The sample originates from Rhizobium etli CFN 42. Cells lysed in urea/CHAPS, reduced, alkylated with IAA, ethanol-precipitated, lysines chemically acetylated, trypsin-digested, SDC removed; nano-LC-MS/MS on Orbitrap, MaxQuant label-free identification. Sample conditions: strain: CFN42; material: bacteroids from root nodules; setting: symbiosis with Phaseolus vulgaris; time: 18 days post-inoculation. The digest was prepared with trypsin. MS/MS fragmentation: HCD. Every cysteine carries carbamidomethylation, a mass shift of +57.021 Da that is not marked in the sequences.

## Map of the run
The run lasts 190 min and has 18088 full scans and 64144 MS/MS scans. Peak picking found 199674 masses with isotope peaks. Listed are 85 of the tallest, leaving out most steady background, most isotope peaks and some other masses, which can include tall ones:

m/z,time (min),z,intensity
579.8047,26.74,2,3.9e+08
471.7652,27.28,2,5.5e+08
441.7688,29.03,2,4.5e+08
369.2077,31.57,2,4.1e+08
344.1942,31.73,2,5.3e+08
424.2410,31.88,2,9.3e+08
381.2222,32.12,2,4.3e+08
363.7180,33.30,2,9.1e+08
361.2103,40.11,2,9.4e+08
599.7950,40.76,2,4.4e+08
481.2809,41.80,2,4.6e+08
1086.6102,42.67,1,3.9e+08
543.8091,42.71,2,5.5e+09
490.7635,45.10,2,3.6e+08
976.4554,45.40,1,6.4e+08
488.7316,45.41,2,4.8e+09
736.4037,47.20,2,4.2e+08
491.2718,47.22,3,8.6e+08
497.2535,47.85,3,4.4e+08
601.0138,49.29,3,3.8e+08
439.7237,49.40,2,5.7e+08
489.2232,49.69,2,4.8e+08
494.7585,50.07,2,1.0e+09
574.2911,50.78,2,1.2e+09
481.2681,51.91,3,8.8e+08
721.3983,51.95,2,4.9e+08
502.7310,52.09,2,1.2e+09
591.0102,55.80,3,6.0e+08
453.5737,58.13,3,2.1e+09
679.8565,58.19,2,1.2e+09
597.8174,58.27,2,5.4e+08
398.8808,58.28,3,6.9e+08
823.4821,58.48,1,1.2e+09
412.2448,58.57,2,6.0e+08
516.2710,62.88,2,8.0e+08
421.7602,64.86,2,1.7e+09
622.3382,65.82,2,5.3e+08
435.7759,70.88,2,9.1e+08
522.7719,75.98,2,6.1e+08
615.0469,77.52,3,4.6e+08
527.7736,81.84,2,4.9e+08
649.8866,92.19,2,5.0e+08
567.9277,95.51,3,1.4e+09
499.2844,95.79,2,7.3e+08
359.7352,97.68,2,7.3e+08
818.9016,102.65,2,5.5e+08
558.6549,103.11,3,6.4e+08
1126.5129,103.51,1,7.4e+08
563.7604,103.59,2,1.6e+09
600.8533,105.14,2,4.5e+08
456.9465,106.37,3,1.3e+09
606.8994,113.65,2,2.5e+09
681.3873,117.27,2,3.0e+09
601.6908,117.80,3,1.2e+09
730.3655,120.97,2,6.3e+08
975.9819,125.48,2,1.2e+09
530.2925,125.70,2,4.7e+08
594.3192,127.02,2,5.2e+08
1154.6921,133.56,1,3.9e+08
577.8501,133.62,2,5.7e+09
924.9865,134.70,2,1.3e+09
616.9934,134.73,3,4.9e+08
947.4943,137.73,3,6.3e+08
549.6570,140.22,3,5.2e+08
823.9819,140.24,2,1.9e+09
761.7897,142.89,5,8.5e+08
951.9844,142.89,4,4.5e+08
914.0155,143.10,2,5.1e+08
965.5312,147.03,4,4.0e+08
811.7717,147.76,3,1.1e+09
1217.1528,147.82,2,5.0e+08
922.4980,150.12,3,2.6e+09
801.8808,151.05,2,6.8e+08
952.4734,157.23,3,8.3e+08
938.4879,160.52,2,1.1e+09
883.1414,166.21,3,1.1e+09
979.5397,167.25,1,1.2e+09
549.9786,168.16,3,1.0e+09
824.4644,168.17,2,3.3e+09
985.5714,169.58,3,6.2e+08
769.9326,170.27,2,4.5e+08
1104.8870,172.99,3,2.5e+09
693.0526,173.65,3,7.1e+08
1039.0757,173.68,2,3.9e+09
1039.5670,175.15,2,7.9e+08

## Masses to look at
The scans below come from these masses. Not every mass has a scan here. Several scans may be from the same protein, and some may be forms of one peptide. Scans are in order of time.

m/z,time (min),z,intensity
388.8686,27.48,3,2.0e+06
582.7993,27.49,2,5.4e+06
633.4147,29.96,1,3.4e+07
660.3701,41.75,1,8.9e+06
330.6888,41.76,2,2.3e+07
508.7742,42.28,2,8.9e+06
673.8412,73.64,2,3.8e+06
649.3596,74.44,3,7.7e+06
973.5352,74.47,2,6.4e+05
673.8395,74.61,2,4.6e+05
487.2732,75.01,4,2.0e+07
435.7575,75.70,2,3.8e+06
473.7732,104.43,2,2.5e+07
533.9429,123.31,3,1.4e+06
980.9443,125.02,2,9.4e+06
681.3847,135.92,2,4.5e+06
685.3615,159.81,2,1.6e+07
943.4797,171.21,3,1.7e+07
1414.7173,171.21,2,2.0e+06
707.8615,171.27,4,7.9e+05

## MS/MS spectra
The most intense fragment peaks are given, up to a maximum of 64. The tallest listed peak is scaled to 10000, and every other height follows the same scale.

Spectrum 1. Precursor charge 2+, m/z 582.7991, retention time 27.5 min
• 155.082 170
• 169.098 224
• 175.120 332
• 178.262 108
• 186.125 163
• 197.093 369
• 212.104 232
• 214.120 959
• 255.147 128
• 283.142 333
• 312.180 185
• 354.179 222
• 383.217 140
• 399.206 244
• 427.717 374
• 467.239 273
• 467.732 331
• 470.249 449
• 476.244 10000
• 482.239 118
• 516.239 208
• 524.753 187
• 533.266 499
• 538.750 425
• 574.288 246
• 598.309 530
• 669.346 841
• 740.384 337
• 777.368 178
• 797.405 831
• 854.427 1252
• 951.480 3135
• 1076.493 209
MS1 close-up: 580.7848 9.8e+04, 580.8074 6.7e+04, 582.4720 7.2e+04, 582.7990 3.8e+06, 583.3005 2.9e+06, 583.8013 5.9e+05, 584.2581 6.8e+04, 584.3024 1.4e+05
Plausible peptides:
* VNPGGAAQSAHR - confident
Fragment annotation:
155.082 int PG
175.120 y1
186.125 a2
197.093 b2-17
212.104 int NP
214.120 b2
283.142 int PGGA
312.180 y2
354.179 int PGGAA
383.217 y3
399.206 y8(2+)
427.717 y9(2+)
467.239 y10-18(2+)
467.732 y10-17(2+)
470.249 y4
476.244 y10(2+)
482.239 int PGGAAQ
524.753 y11-17(2+)
533.266 y11(2+)
574.288 parent-17(2+)
598.309 y5
669.346 y6
740.384 y7
797.405 y8
854.427 y9
951.480 y10

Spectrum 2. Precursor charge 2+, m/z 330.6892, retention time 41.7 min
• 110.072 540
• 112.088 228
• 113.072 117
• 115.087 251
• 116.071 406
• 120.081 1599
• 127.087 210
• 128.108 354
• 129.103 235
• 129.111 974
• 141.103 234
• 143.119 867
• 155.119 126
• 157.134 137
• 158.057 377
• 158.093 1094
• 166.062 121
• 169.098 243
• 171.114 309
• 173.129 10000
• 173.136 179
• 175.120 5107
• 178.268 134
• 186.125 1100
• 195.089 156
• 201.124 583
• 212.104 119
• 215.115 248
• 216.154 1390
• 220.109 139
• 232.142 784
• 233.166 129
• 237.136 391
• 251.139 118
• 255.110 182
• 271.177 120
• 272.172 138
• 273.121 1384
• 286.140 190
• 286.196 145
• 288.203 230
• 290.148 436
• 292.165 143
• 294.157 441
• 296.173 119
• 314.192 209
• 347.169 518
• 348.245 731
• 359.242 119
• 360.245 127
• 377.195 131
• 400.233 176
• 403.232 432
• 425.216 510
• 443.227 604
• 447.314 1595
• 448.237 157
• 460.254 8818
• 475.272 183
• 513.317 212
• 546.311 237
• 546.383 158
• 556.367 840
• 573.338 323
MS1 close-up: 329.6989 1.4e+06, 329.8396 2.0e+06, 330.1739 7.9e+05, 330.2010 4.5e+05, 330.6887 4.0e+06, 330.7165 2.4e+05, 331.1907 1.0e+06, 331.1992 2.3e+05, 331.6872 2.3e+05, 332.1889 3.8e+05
Plausible peptides:
* SLGQGAK - probable
Fragment annotation:
129.103 y1-18
143.119 int LG-28
171.114 int LG
173.129 a2
201.124 b2
403.232 y4
425.216 b5-18
443.227 b5
460.254 y5
573.338 y6

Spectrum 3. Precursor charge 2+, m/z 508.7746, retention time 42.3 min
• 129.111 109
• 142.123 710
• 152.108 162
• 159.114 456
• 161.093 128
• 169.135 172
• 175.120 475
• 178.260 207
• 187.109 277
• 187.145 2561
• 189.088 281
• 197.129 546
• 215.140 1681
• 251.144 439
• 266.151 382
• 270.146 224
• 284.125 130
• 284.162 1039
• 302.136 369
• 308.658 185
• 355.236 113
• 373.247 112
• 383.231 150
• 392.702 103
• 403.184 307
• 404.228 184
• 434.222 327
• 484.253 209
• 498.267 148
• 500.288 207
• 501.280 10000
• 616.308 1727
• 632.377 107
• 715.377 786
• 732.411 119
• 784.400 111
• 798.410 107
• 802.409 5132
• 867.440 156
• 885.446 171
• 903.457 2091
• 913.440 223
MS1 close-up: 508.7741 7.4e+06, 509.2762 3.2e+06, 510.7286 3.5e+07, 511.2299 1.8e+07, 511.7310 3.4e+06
Plausible peptides:
* ITSVDPGATR - confident
Fragment annotation:
159.114 int SV-28
161.093 int TS-28
175.120 y1
187.109 int SV
187.145 a2
189.088 int TS
197.129 b2-18
215.140 b2
251.144 y5(2+)
284.125 int SVD-18
284.162 b3-18
302.136 int SVD
308.658 y6(2+)
383.231 b4-18
392.702 y8-18(2+)
403.184 int TSVD
404.228 y4
484.253 y5-17
501.280 y5
616.308 y6
715.377 y7
784.400 y8-18
802.409 y8
885.446 y9-18
903.457 y9

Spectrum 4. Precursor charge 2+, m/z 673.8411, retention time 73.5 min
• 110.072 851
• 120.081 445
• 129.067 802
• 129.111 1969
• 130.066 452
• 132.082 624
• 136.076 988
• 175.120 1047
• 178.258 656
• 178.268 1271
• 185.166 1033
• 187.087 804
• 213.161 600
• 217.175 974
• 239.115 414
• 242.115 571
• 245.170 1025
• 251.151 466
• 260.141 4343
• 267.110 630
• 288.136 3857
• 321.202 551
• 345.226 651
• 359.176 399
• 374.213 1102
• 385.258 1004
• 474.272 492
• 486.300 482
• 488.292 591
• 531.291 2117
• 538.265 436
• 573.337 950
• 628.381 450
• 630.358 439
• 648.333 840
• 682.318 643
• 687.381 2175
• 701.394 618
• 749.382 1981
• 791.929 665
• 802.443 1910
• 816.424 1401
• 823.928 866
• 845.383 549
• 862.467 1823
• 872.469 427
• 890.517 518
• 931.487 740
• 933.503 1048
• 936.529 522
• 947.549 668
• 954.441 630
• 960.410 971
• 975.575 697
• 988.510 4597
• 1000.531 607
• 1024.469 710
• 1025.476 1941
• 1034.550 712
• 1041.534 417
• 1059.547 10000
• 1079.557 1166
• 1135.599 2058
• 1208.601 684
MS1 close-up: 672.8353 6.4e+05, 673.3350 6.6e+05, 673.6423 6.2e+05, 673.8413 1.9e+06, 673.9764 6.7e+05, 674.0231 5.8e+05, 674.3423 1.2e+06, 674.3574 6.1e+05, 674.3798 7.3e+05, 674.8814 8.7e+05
Plausible peptides:
* TWAGETQSTPLR - confident
Fragment annotation:
175.120 y1
260.141 a2
288.136 b2
359.176 b3
385.258 y3
486.300 y4
573.337 y5
701.394 y6
802.443 y7
931.487 y8
988.510 y9
1041.534 y10-18
1059.547 y10
Apparently also in the isolation window: HIDTASGYDNEEGVGEGIR (3+, m/z 673.64): b2 251.151, y3 345.226, y4 474.272, y5 531.291, b5 538.265, y6 630.358, b7 682.318, y7 687.381, y8 816.424, b8 845.383, b9 960.410

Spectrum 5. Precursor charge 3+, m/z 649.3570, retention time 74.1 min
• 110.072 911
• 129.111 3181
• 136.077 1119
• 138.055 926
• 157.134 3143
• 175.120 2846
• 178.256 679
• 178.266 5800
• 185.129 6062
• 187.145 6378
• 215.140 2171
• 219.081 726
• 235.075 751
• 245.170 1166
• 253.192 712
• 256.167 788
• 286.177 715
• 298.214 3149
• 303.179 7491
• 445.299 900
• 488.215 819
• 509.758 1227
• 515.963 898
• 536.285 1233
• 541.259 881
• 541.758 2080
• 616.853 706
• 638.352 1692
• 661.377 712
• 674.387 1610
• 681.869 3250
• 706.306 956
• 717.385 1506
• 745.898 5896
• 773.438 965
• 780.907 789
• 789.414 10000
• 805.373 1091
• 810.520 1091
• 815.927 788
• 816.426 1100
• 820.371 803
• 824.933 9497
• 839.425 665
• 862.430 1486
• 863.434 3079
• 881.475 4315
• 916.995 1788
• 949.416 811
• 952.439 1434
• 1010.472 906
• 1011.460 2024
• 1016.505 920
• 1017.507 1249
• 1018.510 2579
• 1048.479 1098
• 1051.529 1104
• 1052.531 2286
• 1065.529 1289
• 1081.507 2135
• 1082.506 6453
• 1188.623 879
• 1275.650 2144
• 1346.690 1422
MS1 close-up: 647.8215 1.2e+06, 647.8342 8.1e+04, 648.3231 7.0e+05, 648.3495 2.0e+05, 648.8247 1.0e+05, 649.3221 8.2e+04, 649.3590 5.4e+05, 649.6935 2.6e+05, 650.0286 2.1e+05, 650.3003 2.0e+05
Plausible peptides:
* IALASGASGLTVHPRPDQR - confident
Fragment annotation:
110.072 imm(H)
157.134 a2
175.120 y1
185.129 b2
187.145 int LT-28
215.140 int LT
256.167 int ALA
298.214 b3
303.179 y2
681.869 y12(2+)
717.385 y13(2+)
745.898 y14(2+)
780.907 y15-17(2+)
789.414 y15(2+)
815.927 y16-18(2+)
816.426 y16-17(2+)
824.933 y16(2+)
881.475 y17(2+)
916.995 y18(2+)

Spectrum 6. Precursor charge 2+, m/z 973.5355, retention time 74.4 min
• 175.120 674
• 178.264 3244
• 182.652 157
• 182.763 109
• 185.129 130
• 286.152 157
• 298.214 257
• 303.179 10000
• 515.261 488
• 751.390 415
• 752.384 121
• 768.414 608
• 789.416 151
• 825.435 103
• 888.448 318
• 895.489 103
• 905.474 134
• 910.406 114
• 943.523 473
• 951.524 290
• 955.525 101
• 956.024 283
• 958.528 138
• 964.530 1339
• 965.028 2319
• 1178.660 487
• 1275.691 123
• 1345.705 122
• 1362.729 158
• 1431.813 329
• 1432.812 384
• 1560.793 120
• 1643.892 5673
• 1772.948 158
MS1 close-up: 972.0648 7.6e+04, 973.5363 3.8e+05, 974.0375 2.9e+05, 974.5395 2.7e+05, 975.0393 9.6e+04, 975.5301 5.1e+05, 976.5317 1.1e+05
Same neutral mass as scan 5, at another charge and at about the same time. Recurring here: that scan's b2, b3, y1, y2 and y15(2+).
Plausible peptides:
* IALASGASGLTVHPRPDQR - confident
Fragment annotation:
175.120 y1
185.129 b2
286.152 y2-17
298.214 b3
303.179 y2
515.261 y4
751.390 y6-17
768.414 y6
789.416 y15(2+)
888.448 y7-17
905.474 y7
964.530 parent-18(2+)
965.028 parent-17(2+)
1178.660 b13
1345.705 y12-17
1362.729 y12
1431.813 b15
1432.812 b15 iso1
1560.793 y15-17
1643.892 b17

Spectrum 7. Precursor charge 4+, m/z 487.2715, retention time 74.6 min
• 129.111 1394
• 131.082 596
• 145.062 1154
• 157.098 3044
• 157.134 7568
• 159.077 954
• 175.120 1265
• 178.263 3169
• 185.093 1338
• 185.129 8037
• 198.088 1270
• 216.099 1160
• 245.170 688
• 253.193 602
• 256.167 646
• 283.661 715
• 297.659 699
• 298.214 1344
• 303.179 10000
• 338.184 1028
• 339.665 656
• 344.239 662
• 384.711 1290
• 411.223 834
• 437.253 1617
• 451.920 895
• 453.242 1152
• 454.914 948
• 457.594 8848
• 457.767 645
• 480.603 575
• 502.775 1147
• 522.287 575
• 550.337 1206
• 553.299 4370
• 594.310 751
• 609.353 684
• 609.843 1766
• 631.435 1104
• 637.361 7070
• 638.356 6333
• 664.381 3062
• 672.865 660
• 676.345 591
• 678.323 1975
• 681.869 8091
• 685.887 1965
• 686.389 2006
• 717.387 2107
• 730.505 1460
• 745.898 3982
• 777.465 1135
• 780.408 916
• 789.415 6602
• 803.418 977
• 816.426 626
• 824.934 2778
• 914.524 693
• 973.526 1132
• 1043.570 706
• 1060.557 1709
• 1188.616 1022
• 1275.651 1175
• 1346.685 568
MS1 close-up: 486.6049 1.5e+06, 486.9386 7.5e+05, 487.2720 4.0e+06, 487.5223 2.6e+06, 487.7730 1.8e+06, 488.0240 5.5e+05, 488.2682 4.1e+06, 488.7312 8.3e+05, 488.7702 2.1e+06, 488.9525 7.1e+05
Same neutral mass as scan 6, at another charge and at about the same time. The peaks in common include scan 6's b2, b3, y1, y2 and y15(2+).
Plausible peptides:
* IALASGASGLTVHPRPDQR - confident
Fragment annotation:
131.082 int AS-28
145.062 int SG
157.134 a2
159.077 int AS
175.120 y1
185.129 b2
198.088 int ASG-18
216.099 int ASG
256.167 int ALA
298.214 b3
303.179 y2
338.184 int TVH
384.711 y6(2+)
453.242 y7(2+)
454.914 y12(3+)
502.775 y8(2+)
553.299 y9(2+)
609.843 y10(2+)
638.356 b14(2+)
672.865 y12-18(2+)
681.869 y12(2+)
717.387 y13(2+)
745.898 y14(2+)
780.408 y15-18(2+)
789.415 y15(2+)
816.426 y16-17(2+)
824.934 y16(2+)

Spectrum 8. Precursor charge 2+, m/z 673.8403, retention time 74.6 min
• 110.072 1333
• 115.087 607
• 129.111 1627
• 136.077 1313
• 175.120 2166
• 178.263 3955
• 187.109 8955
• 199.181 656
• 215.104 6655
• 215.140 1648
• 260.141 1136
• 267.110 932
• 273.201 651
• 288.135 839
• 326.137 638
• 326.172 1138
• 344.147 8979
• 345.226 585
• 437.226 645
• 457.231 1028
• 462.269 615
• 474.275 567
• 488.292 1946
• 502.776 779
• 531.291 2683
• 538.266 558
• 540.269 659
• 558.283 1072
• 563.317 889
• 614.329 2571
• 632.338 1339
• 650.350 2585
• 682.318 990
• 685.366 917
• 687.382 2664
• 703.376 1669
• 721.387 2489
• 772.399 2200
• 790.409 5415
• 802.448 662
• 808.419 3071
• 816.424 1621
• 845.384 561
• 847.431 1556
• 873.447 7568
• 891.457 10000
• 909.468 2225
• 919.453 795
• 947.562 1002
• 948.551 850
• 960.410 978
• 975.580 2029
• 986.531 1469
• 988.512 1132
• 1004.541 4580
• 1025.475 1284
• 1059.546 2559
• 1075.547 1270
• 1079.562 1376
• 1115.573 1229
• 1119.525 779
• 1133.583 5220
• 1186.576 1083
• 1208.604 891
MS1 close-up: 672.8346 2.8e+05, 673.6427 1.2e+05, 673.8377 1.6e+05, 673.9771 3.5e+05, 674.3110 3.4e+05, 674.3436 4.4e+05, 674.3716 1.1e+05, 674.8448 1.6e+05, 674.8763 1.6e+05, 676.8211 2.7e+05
Same precursor as scan 4. The peaks in common include scan 4's b2, y1, y7, y9 and y10.
Plausible peptides:
* TWAGETQSTPLR - probable
Fragment annotation:
175.120 y1
260.141 a2
288.135 b2
802.448 y7
988.512 y9
1059.546 y10
Apparently also in the isolation window: HIDTASGYDNEEGVGEGIR (3+, m/z 673.64): y3 345.226, y5 531.291, b5 538.266, b7 682.318, y7 687.382, y8 816.424, b8 845.384, b9 960.410

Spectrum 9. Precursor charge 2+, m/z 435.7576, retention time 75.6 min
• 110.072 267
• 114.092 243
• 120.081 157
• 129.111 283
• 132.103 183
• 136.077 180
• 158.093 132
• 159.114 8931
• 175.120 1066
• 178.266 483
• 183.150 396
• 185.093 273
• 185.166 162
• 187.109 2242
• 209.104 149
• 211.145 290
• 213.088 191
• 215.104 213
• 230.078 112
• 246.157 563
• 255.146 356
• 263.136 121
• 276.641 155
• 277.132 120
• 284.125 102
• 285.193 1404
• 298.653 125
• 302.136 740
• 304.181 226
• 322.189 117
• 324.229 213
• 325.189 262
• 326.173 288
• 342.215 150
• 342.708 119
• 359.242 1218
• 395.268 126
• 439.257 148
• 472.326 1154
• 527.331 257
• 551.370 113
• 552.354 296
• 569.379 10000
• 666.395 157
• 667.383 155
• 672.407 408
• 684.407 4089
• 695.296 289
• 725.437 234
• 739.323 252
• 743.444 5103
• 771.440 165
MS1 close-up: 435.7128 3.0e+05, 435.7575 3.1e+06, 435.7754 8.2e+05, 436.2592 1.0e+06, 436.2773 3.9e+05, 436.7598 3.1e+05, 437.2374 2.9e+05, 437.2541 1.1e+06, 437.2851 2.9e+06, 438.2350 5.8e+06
Plausible peptides:
* SVDPLLAR - confident
Fragment annotation:
158.093 y1-17
159.114 a2
175.120 y1
183.150 int PL-28
185.093 int DP-28
187.109 b2
211.145 int PL
213.088 int DP
215.104 int VD
246.157 y2
284.125 b3-18
285.193 y5(2+)
302.136 b3
324.229 int PLL
326.173 int DPL
342.215 y3-17
342.708 y6(2+)
359.242 y3
395.268 int PLLA
439.257 int DPLL
472.326 y4
552.354 y5-17
569.379 y5
666.395 y6-18
667.383 y6-17
684.407 y6

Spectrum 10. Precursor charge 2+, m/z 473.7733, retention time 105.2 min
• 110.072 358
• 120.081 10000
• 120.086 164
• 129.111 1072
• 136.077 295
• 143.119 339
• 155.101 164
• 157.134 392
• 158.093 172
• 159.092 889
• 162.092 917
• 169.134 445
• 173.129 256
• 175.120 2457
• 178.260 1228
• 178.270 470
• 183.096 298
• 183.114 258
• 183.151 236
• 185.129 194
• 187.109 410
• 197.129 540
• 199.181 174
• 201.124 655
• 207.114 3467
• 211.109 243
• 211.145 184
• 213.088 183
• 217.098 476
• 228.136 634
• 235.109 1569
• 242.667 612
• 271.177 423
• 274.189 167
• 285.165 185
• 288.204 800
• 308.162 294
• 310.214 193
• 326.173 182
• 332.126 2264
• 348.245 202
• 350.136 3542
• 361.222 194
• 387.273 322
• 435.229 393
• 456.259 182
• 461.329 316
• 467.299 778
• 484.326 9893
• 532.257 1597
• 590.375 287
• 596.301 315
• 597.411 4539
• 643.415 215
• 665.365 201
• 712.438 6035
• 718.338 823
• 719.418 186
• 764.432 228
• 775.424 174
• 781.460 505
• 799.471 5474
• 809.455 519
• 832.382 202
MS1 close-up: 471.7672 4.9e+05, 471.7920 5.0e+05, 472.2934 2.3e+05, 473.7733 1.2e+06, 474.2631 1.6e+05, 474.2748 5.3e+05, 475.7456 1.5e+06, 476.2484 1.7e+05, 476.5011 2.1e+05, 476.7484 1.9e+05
Plausible peptides:
* FSDLPVIR - confident
Fragment annotation:
120.081 imm(F)
158.093 y1-17
169.134 int PV-28
175.120 y1
183.151 int LP-28
197.129 int PV
207.114 a2
211.145 int LP
217.098 b2-18
235.109 b2
242.667 y4(2+)
271.177 y2-17
288.204 y2
310.214 int LPV
326.173 int DLP
332.126 b3-18
350.136 b3
387.273 y3
467.299 y4-17
484.326 y4
597.411 y5
712.438 y6
781.460 y7-18
799.471 y7

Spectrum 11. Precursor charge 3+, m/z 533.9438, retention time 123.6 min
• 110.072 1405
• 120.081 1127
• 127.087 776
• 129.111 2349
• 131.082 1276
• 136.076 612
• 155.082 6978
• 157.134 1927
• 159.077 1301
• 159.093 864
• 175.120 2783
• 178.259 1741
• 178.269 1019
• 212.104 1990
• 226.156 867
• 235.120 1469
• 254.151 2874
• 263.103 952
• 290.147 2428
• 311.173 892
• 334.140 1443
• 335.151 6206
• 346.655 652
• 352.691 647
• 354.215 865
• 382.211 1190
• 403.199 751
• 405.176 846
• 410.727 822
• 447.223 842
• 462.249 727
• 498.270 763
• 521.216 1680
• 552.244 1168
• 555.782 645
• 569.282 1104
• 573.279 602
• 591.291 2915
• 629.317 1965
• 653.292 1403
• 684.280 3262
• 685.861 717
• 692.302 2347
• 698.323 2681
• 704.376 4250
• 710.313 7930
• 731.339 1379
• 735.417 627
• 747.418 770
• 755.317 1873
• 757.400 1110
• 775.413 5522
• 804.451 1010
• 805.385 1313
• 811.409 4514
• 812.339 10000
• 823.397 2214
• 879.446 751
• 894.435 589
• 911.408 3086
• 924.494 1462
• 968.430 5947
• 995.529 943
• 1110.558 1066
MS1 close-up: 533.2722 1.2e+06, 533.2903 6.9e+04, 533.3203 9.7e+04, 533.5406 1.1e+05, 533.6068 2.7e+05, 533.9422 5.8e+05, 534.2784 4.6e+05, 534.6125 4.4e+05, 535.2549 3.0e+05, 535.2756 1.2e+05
Plausible peptides:
* ASAIFDAIIEEQHR - confident
Fragment annotation:
110.072 imm(H)
120.081 imm(F)
131.082 a2
159.077 b2
175.120 y1
212.104 b3-18
334.140 int FDA
447.223 int AIFD
498.270 y8(2+)
555.782 y9(2+)
569.282 y4
629.317 y10(2+)
685.861 y11(2+)
698.323 y5
811.409 y6
924.494 y7
995.529 y8
1110.558 y9
Apparently also in the isolation window: HPGGLELAIGTFDDR (3+, m/z 533.27): b2 235.120, y2 290.147, y3 405.176, b5 462.249, y4 552.244, b6 591.291, y5 653.292, b7 704.376, y6 710.313, b8 775.413, y7 823.397, y8 894.435

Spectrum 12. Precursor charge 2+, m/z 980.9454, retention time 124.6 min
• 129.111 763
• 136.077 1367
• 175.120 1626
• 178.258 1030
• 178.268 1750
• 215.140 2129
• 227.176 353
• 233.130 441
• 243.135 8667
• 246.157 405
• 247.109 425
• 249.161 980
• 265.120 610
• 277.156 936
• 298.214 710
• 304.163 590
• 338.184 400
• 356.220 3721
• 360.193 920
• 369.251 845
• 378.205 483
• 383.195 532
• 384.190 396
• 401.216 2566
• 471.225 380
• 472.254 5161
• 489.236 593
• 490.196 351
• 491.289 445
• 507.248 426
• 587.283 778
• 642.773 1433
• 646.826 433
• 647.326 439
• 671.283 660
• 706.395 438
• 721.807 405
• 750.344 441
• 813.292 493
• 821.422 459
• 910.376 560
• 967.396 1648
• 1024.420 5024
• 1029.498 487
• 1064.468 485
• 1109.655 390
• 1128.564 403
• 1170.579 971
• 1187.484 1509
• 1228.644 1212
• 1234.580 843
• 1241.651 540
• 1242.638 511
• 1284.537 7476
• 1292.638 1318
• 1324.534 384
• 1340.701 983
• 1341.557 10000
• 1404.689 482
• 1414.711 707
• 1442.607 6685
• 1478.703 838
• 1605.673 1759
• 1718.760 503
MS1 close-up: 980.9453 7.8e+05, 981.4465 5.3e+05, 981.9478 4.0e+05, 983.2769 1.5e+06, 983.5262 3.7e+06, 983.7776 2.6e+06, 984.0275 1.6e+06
Plausible peptides:
* IELYTGPYGGCYDAPER - confident
Fragment annotation:
136.077 imm(Y)
175.120 y1
215.140 a2
243.135 b2
247.109 int YT-18
249.161 int LY-28
265.120 int YT
277.156 int LY
304.163 y2
356.220 b3
360.193 int LYT-18
378.205 int LYT
384.190 y3-17
401.216 y3
472.254 y4
507.248 int ELYT
587.283 y5
642.773 y11(2+)
671.283 y12(2+)
721.807 y13(2+)
750.344 y6
910.376 y7
967.396 y8
1024.420 y9
1187.484 y10
1284.537 y11
1324.534 y12-17
1341.557 y12
1442.607 y13
1605.673 y14
1718.760 y15

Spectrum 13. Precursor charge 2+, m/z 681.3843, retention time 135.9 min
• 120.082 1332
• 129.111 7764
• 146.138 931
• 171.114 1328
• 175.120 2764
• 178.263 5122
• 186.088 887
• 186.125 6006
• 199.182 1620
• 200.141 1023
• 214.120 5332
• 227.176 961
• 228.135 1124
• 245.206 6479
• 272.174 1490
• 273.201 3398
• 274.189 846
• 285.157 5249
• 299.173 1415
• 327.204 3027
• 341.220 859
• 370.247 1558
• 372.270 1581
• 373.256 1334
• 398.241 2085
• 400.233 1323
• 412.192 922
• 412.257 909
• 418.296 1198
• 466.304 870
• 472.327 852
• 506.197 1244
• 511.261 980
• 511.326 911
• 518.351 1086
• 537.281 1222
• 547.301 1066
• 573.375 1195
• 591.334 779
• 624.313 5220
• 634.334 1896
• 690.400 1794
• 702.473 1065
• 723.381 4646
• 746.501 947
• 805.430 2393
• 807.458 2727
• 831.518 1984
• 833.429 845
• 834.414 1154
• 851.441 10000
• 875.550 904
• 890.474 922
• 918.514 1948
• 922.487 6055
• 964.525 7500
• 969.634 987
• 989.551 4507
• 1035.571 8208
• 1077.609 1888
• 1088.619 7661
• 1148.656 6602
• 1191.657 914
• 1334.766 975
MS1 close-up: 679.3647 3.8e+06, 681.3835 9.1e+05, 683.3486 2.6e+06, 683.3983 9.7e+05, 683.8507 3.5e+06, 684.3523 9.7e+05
Plausible peptides:
* VANLLQVSSAFGR - confident
Fragment annotation:
120.082 imm(F)
171.114 b2
175.120 y1
285.157 b3
299.173 int ANL
341.220 int NLL
370.247 a4
398.241 b4
412.257 int ANLL
511.326 b5
537.281 y5
624.313 y6
723.381 y7
833.429 y8-18
834.414 y8-17
851.441 y8
964.525 y9
1077.609 y10
1191.657 y11

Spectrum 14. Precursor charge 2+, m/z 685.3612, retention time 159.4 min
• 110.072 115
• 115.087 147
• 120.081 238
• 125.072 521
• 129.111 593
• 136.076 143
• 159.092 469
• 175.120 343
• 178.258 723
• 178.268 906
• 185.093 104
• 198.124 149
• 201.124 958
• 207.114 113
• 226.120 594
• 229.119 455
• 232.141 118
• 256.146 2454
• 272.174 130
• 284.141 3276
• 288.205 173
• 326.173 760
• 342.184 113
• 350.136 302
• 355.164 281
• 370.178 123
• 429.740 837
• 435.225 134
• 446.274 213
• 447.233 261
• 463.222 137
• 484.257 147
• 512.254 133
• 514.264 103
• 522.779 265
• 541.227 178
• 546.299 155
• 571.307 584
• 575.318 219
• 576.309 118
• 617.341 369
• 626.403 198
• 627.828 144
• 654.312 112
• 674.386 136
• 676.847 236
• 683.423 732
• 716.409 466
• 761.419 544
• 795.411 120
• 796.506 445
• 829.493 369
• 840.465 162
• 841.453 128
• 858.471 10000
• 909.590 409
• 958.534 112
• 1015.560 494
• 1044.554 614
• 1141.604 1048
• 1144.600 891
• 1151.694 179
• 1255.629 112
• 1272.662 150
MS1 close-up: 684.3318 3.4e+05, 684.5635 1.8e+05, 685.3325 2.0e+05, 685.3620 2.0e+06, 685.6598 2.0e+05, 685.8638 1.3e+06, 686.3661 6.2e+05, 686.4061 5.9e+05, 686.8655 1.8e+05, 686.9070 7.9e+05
Plausible peptides:
* DLPWPSVETLGR - confident
Fragment annotation:
159.092 imm(W)
175.120 y1
185.093 int PS
201.124 a2
229.119 b2
232.141 y2
256.146 int PW-28
284.141 int PW
326.173 b3
429.740 y8(2+)
446.274 y4
484.257 a4
512.254 b4
514.264 y9-17(2+)
522.779 y9(2+)
571.307 y10(2+)
575.318 y5
674.386 y6
676.847 parent-17(2+)
761.419 y7
795.411 b7
840.465 y8-18
841.453 y8-17
858.471 y8
1044.554 y9
1141.604 y10

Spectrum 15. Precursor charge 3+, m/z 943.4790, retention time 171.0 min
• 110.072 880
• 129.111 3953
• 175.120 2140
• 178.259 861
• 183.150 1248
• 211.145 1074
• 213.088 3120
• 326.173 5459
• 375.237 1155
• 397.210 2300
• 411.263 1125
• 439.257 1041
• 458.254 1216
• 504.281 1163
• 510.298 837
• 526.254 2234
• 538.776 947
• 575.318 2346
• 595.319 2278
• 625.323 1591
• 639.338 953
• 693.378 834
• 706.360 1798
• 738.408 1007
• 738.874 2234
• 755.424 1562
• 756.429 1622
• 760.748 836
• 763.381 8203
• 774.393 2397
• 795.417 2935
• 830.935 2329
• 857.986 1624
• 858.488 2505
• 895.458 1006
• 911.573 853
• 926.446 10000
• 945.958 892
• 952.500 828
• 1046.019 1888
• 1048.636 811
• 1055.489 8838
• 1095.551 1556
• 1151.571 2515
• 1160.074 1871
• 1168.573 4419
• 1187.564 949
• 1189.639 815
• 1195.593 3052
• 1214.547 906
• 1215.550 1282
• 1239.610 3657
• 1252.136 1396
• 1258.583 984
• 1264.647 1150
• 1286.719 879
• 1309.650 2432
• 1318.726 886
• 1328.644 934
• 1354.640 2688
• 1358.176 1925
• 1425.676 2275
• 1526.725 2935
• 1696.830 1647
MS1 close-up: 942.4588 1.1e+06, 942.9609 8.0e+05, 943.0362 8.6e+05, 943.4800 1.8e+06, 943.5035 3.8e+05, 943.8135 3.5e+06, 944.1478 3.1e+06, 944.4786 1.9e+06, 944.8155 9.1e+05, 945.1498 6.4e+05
Plausible peptides:
* IPDLAEVSIGHGLTADALEYGMAETVR - confident
Fragment annotation:
110.072 imm(H)
175.120 y1
183.150 a2
211.145 b2
213.088 int PD
326.173 b3
375.237 y3
397.210 int PDLA
411.263 a4
439.257 b4
504.281 y4
510.298 b5
526.254 int PDLAE
575.318 y5
595.319 b12(2+)
625.323 int PDLAEV
639.338 b6
693.378 b14-18(2+)
706.360 y6
738.408 b7
763.381 y7
795.417 b16(2+)
830.935 b17(2+)
926.446 y8
945.958 y18(2+)
1046.019 y20(2+)
1055.489 y9
1095.551 y21(2+)
1151.571 y22-17(2+)
1160.074 y22(2+)
1168.573 y10
1189.639 b12
1195.593 y23(2+)
1239.610 y11
1252.136 y24(2+)
1309.650 y25(2+)
1354.640 y12
1358.176 y26(2+)
1425.676 y13
1526.725 y14
1696.830 y16

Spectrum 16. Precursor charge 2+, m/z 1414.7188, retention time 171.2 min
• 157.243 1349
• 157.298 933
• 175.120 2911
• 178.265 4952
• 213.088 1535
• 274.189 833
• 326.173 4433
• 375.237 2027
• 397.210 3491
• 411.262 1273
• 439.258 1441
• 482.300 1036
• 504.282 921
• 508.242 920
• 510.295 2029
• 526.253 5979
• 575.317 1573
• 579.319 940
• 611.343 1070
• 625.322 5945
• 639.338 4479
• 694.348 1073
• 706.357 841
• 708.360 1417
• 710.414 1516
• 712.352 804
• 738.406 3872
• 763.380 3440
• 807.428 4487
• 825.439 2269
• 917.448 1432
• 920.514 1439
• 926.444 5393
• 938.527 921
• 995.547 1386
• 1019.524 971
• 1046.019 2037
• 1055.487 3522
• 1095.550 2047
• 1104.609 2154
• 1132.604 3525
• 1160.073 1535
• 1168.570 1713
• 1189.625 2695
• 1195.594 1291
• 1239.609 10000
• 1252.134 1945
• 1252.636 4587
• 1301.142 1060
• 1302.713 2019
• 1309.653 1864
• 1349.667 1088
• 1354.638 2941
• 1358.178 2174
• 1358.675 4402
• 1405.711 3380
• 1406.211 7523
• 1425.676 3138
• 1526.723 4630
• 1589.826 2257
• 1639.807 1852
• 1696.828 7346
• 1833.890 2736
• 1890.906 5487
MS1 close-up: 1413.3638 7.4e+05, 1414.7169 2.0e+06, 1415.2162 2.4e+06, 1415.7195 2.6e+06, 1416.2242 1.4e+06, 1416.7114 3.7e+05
Same neutral mass as scan 15, in a different charge state and at about the same time. Shared peaks include that scan's y16, y20(2+), y21(2+), y22(2+), y23(2+), y24(2+), y25(2+) and y26(2+).
Plausible peptides:
* IPDLAEVSIGHGLTADALEYGMAETVR - confident
Fragment annotation:
175.120 y1
213.088 int PD
274.189 y2
326.173 b3
375.237 y3
397.210 int PDLA
411.262 a4
439.258 b4
482.300 a5
504.282 y4
510.295 b5
526.253 int PDLAE
575.317 y5
611.343 a6
625.322 int PDLAEV
639.338 b6
706.357 y6
710.414 a7
738.406 b7
763.380 y7
807.428 b8-18
825.439 b8
917.448 y17(2+)
920.514 b9-18
926.444 y8
938.527 b9
995.547 b10
1046.019 y20(2+)
1055.487 y9
1095.550 y21(2+)
1104.609 a11
1132.604 b11
1160.073 y22(2+)
1168.570 y10
1189.625 b12
1195.594 y23(2+)
1239.609 y11
1252.134 y24(2+)
1252.636 y24(2+) iso1
1301.142 y25-17(2+)
1302.713 b13
1309.653 y25(2+)
1349.667 y26-17(2+)
1354.638 y12
1358.178 y26(2+)
1358.675 y26(2+) iso1
1405.711 parent-18(2+)
1406.211 parent-17(2+)
1425.676 y13
1526.723 y14
1589.826 b16
1639.807 y15
1696.828 y16
1833.890 y17
1890.906 y18

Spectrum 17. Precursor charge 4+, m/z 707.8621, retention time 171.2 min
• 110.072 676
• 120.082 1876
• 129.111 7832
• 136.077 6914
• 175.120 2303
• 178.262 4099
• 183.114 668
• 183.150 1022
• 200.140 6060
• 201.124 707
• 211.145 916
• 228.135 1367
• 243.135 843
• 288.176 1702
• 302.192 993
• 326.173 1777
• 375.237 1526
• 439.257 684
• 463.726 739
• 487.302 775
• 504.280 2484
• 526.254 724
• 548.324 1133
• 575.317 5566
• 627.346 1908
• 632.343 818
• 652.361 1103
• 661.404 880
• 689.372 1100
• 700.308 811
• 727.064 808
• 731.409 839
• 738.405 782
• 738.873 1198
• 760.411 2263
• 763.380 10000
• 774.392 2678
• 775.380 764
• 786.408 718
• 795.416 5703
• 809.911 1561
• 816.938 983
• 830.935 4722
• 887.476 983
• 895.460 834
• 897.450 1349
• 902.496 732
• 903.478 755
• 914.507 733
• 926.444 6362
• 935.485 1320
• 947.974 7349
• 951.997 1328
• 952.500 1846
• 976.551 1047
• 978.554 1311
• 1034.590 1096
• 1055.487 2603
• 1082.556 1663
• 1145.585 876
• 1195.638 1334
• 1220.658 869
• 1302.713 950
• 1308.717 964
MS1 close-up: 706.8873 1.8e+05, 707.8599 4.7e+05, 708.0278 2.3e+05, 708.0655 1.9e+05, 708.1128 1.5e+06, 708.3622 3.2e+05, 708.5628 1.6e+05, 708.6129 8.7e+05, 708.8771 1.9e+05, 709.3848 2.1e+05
Same neutral mass as scan 16, in a different charge state and at about the same time. The peaks in common include that scan's b13, y1, y3, y4, y5, y7, y8 and y9.
Plausible peptides:
* IPDLAEVSIGHGLTADALEYGMAETVR - confident
Fragment annotation:
110.072 imm(H)
136.077 imm(Y)
175.120 y1
183.114 int SI-18
183.150 a2
201.124 int SI
211.145 b2
243.135 int LE
326.173 b3
375.237 y3
439.257 b4
463.726 y8(2+)
504.280 y4
526.254 int PDLAE
575.317 y5
738.405 b7
763.380 y7
786.408 b16-18(2+)
795.416 b16(2+)
830.935 b17(2+)
887.476 b18(2+)
926.444 y8
951.997 b19(2+)
952.500 b19(2+) iso1
1055.487 y9
1302.713 b13

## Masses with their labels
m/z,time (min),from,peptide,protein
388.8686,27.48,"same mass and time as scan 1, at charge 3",VNPGGAAQSAHR,Hypothetical conserved protein (Q2K3X9)
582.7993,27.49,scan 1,VNPGGAAQSAHR,Hypothetical conserved protein (Q2K3X9)
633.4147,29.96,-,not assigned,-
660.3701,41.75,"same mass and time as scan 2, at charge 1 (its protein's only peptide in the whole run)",SLGQGAK,Hypothetical conserved protein (Q2K882) (rests on one peptide)
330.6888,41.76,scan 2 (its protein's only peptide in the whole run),SLGQGAK,Hypothetical conserved protein (Q2K882) (rests on one peptide)
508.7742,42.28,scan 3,ITSVDPGATR,Probable oxidoreductase protein (Q2KAA6)
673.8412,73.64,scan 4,TWAGETQSTPLR,Probable oxidoreductase protein (Q2KAA6)
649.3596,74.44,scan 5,IALASGASGLTVHPRPDQR,pdxJ
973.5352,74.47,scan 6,IALASGASGLTVHPRPDQR,pdxJ
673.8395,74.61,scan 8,TWAGETQSTPLR,Probable oxidoreductase protein (Q2KAA6)
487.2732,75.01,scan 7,IALASGASGLTVHPRPDQR,pdxJ
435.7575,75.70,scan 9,SVDPLLAR,Probable oxidoreductase protein (Q2KAA6)
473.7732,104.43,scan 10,FSDLPVIR,pdxJ
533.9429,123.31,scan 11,ASAIFDAIIEEQHR,Hypothetical conserved protein (Q2K3X9)
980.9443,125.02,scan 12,IELYTGPYGGCYDAPER,pdxJ
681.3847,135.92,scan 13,VANLLQVSSAFGR,Hypothetical conserved protein (Q2K3X9)
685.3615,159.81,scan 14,DLPWPSVETLGR,pdxJ
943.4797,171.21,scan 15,IPDLAEVSIGHGLTADALEYGMAETVR,pdxJ
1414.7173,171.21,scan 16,IPDLAEVSIGHGLTADALEYGMAETVR,pdxJ
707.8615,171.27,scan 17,IPDLAEVSIGHGLTADALEYGMAETVR,pdxJ

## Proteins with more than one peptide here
- Scans 1, 11 and 13: 3 peptides of Hypothetical conserved protein (RHE_CH03702, Q2K3X9). These scans cover residues 99-112, 175-186 and 291-303 of its 394 residues.
- Scans 3, 4, 8 and 9: 3 peptides of Probable oxidoreductase protein (RHE_CH01427, Q2KAA6). These scans cover residues 126-133 and 170-191 of its 246 residues.
- Scans 5, 6, 7, 10, 12, 14, 15, 16 and 17: 5 peptides of Pyridoxine 5'-phosphate synthase (pdxJ, Q2K6J8). These scans cover residues 20-50, 54-61, 158-174 and 214-240 of its 250 residues.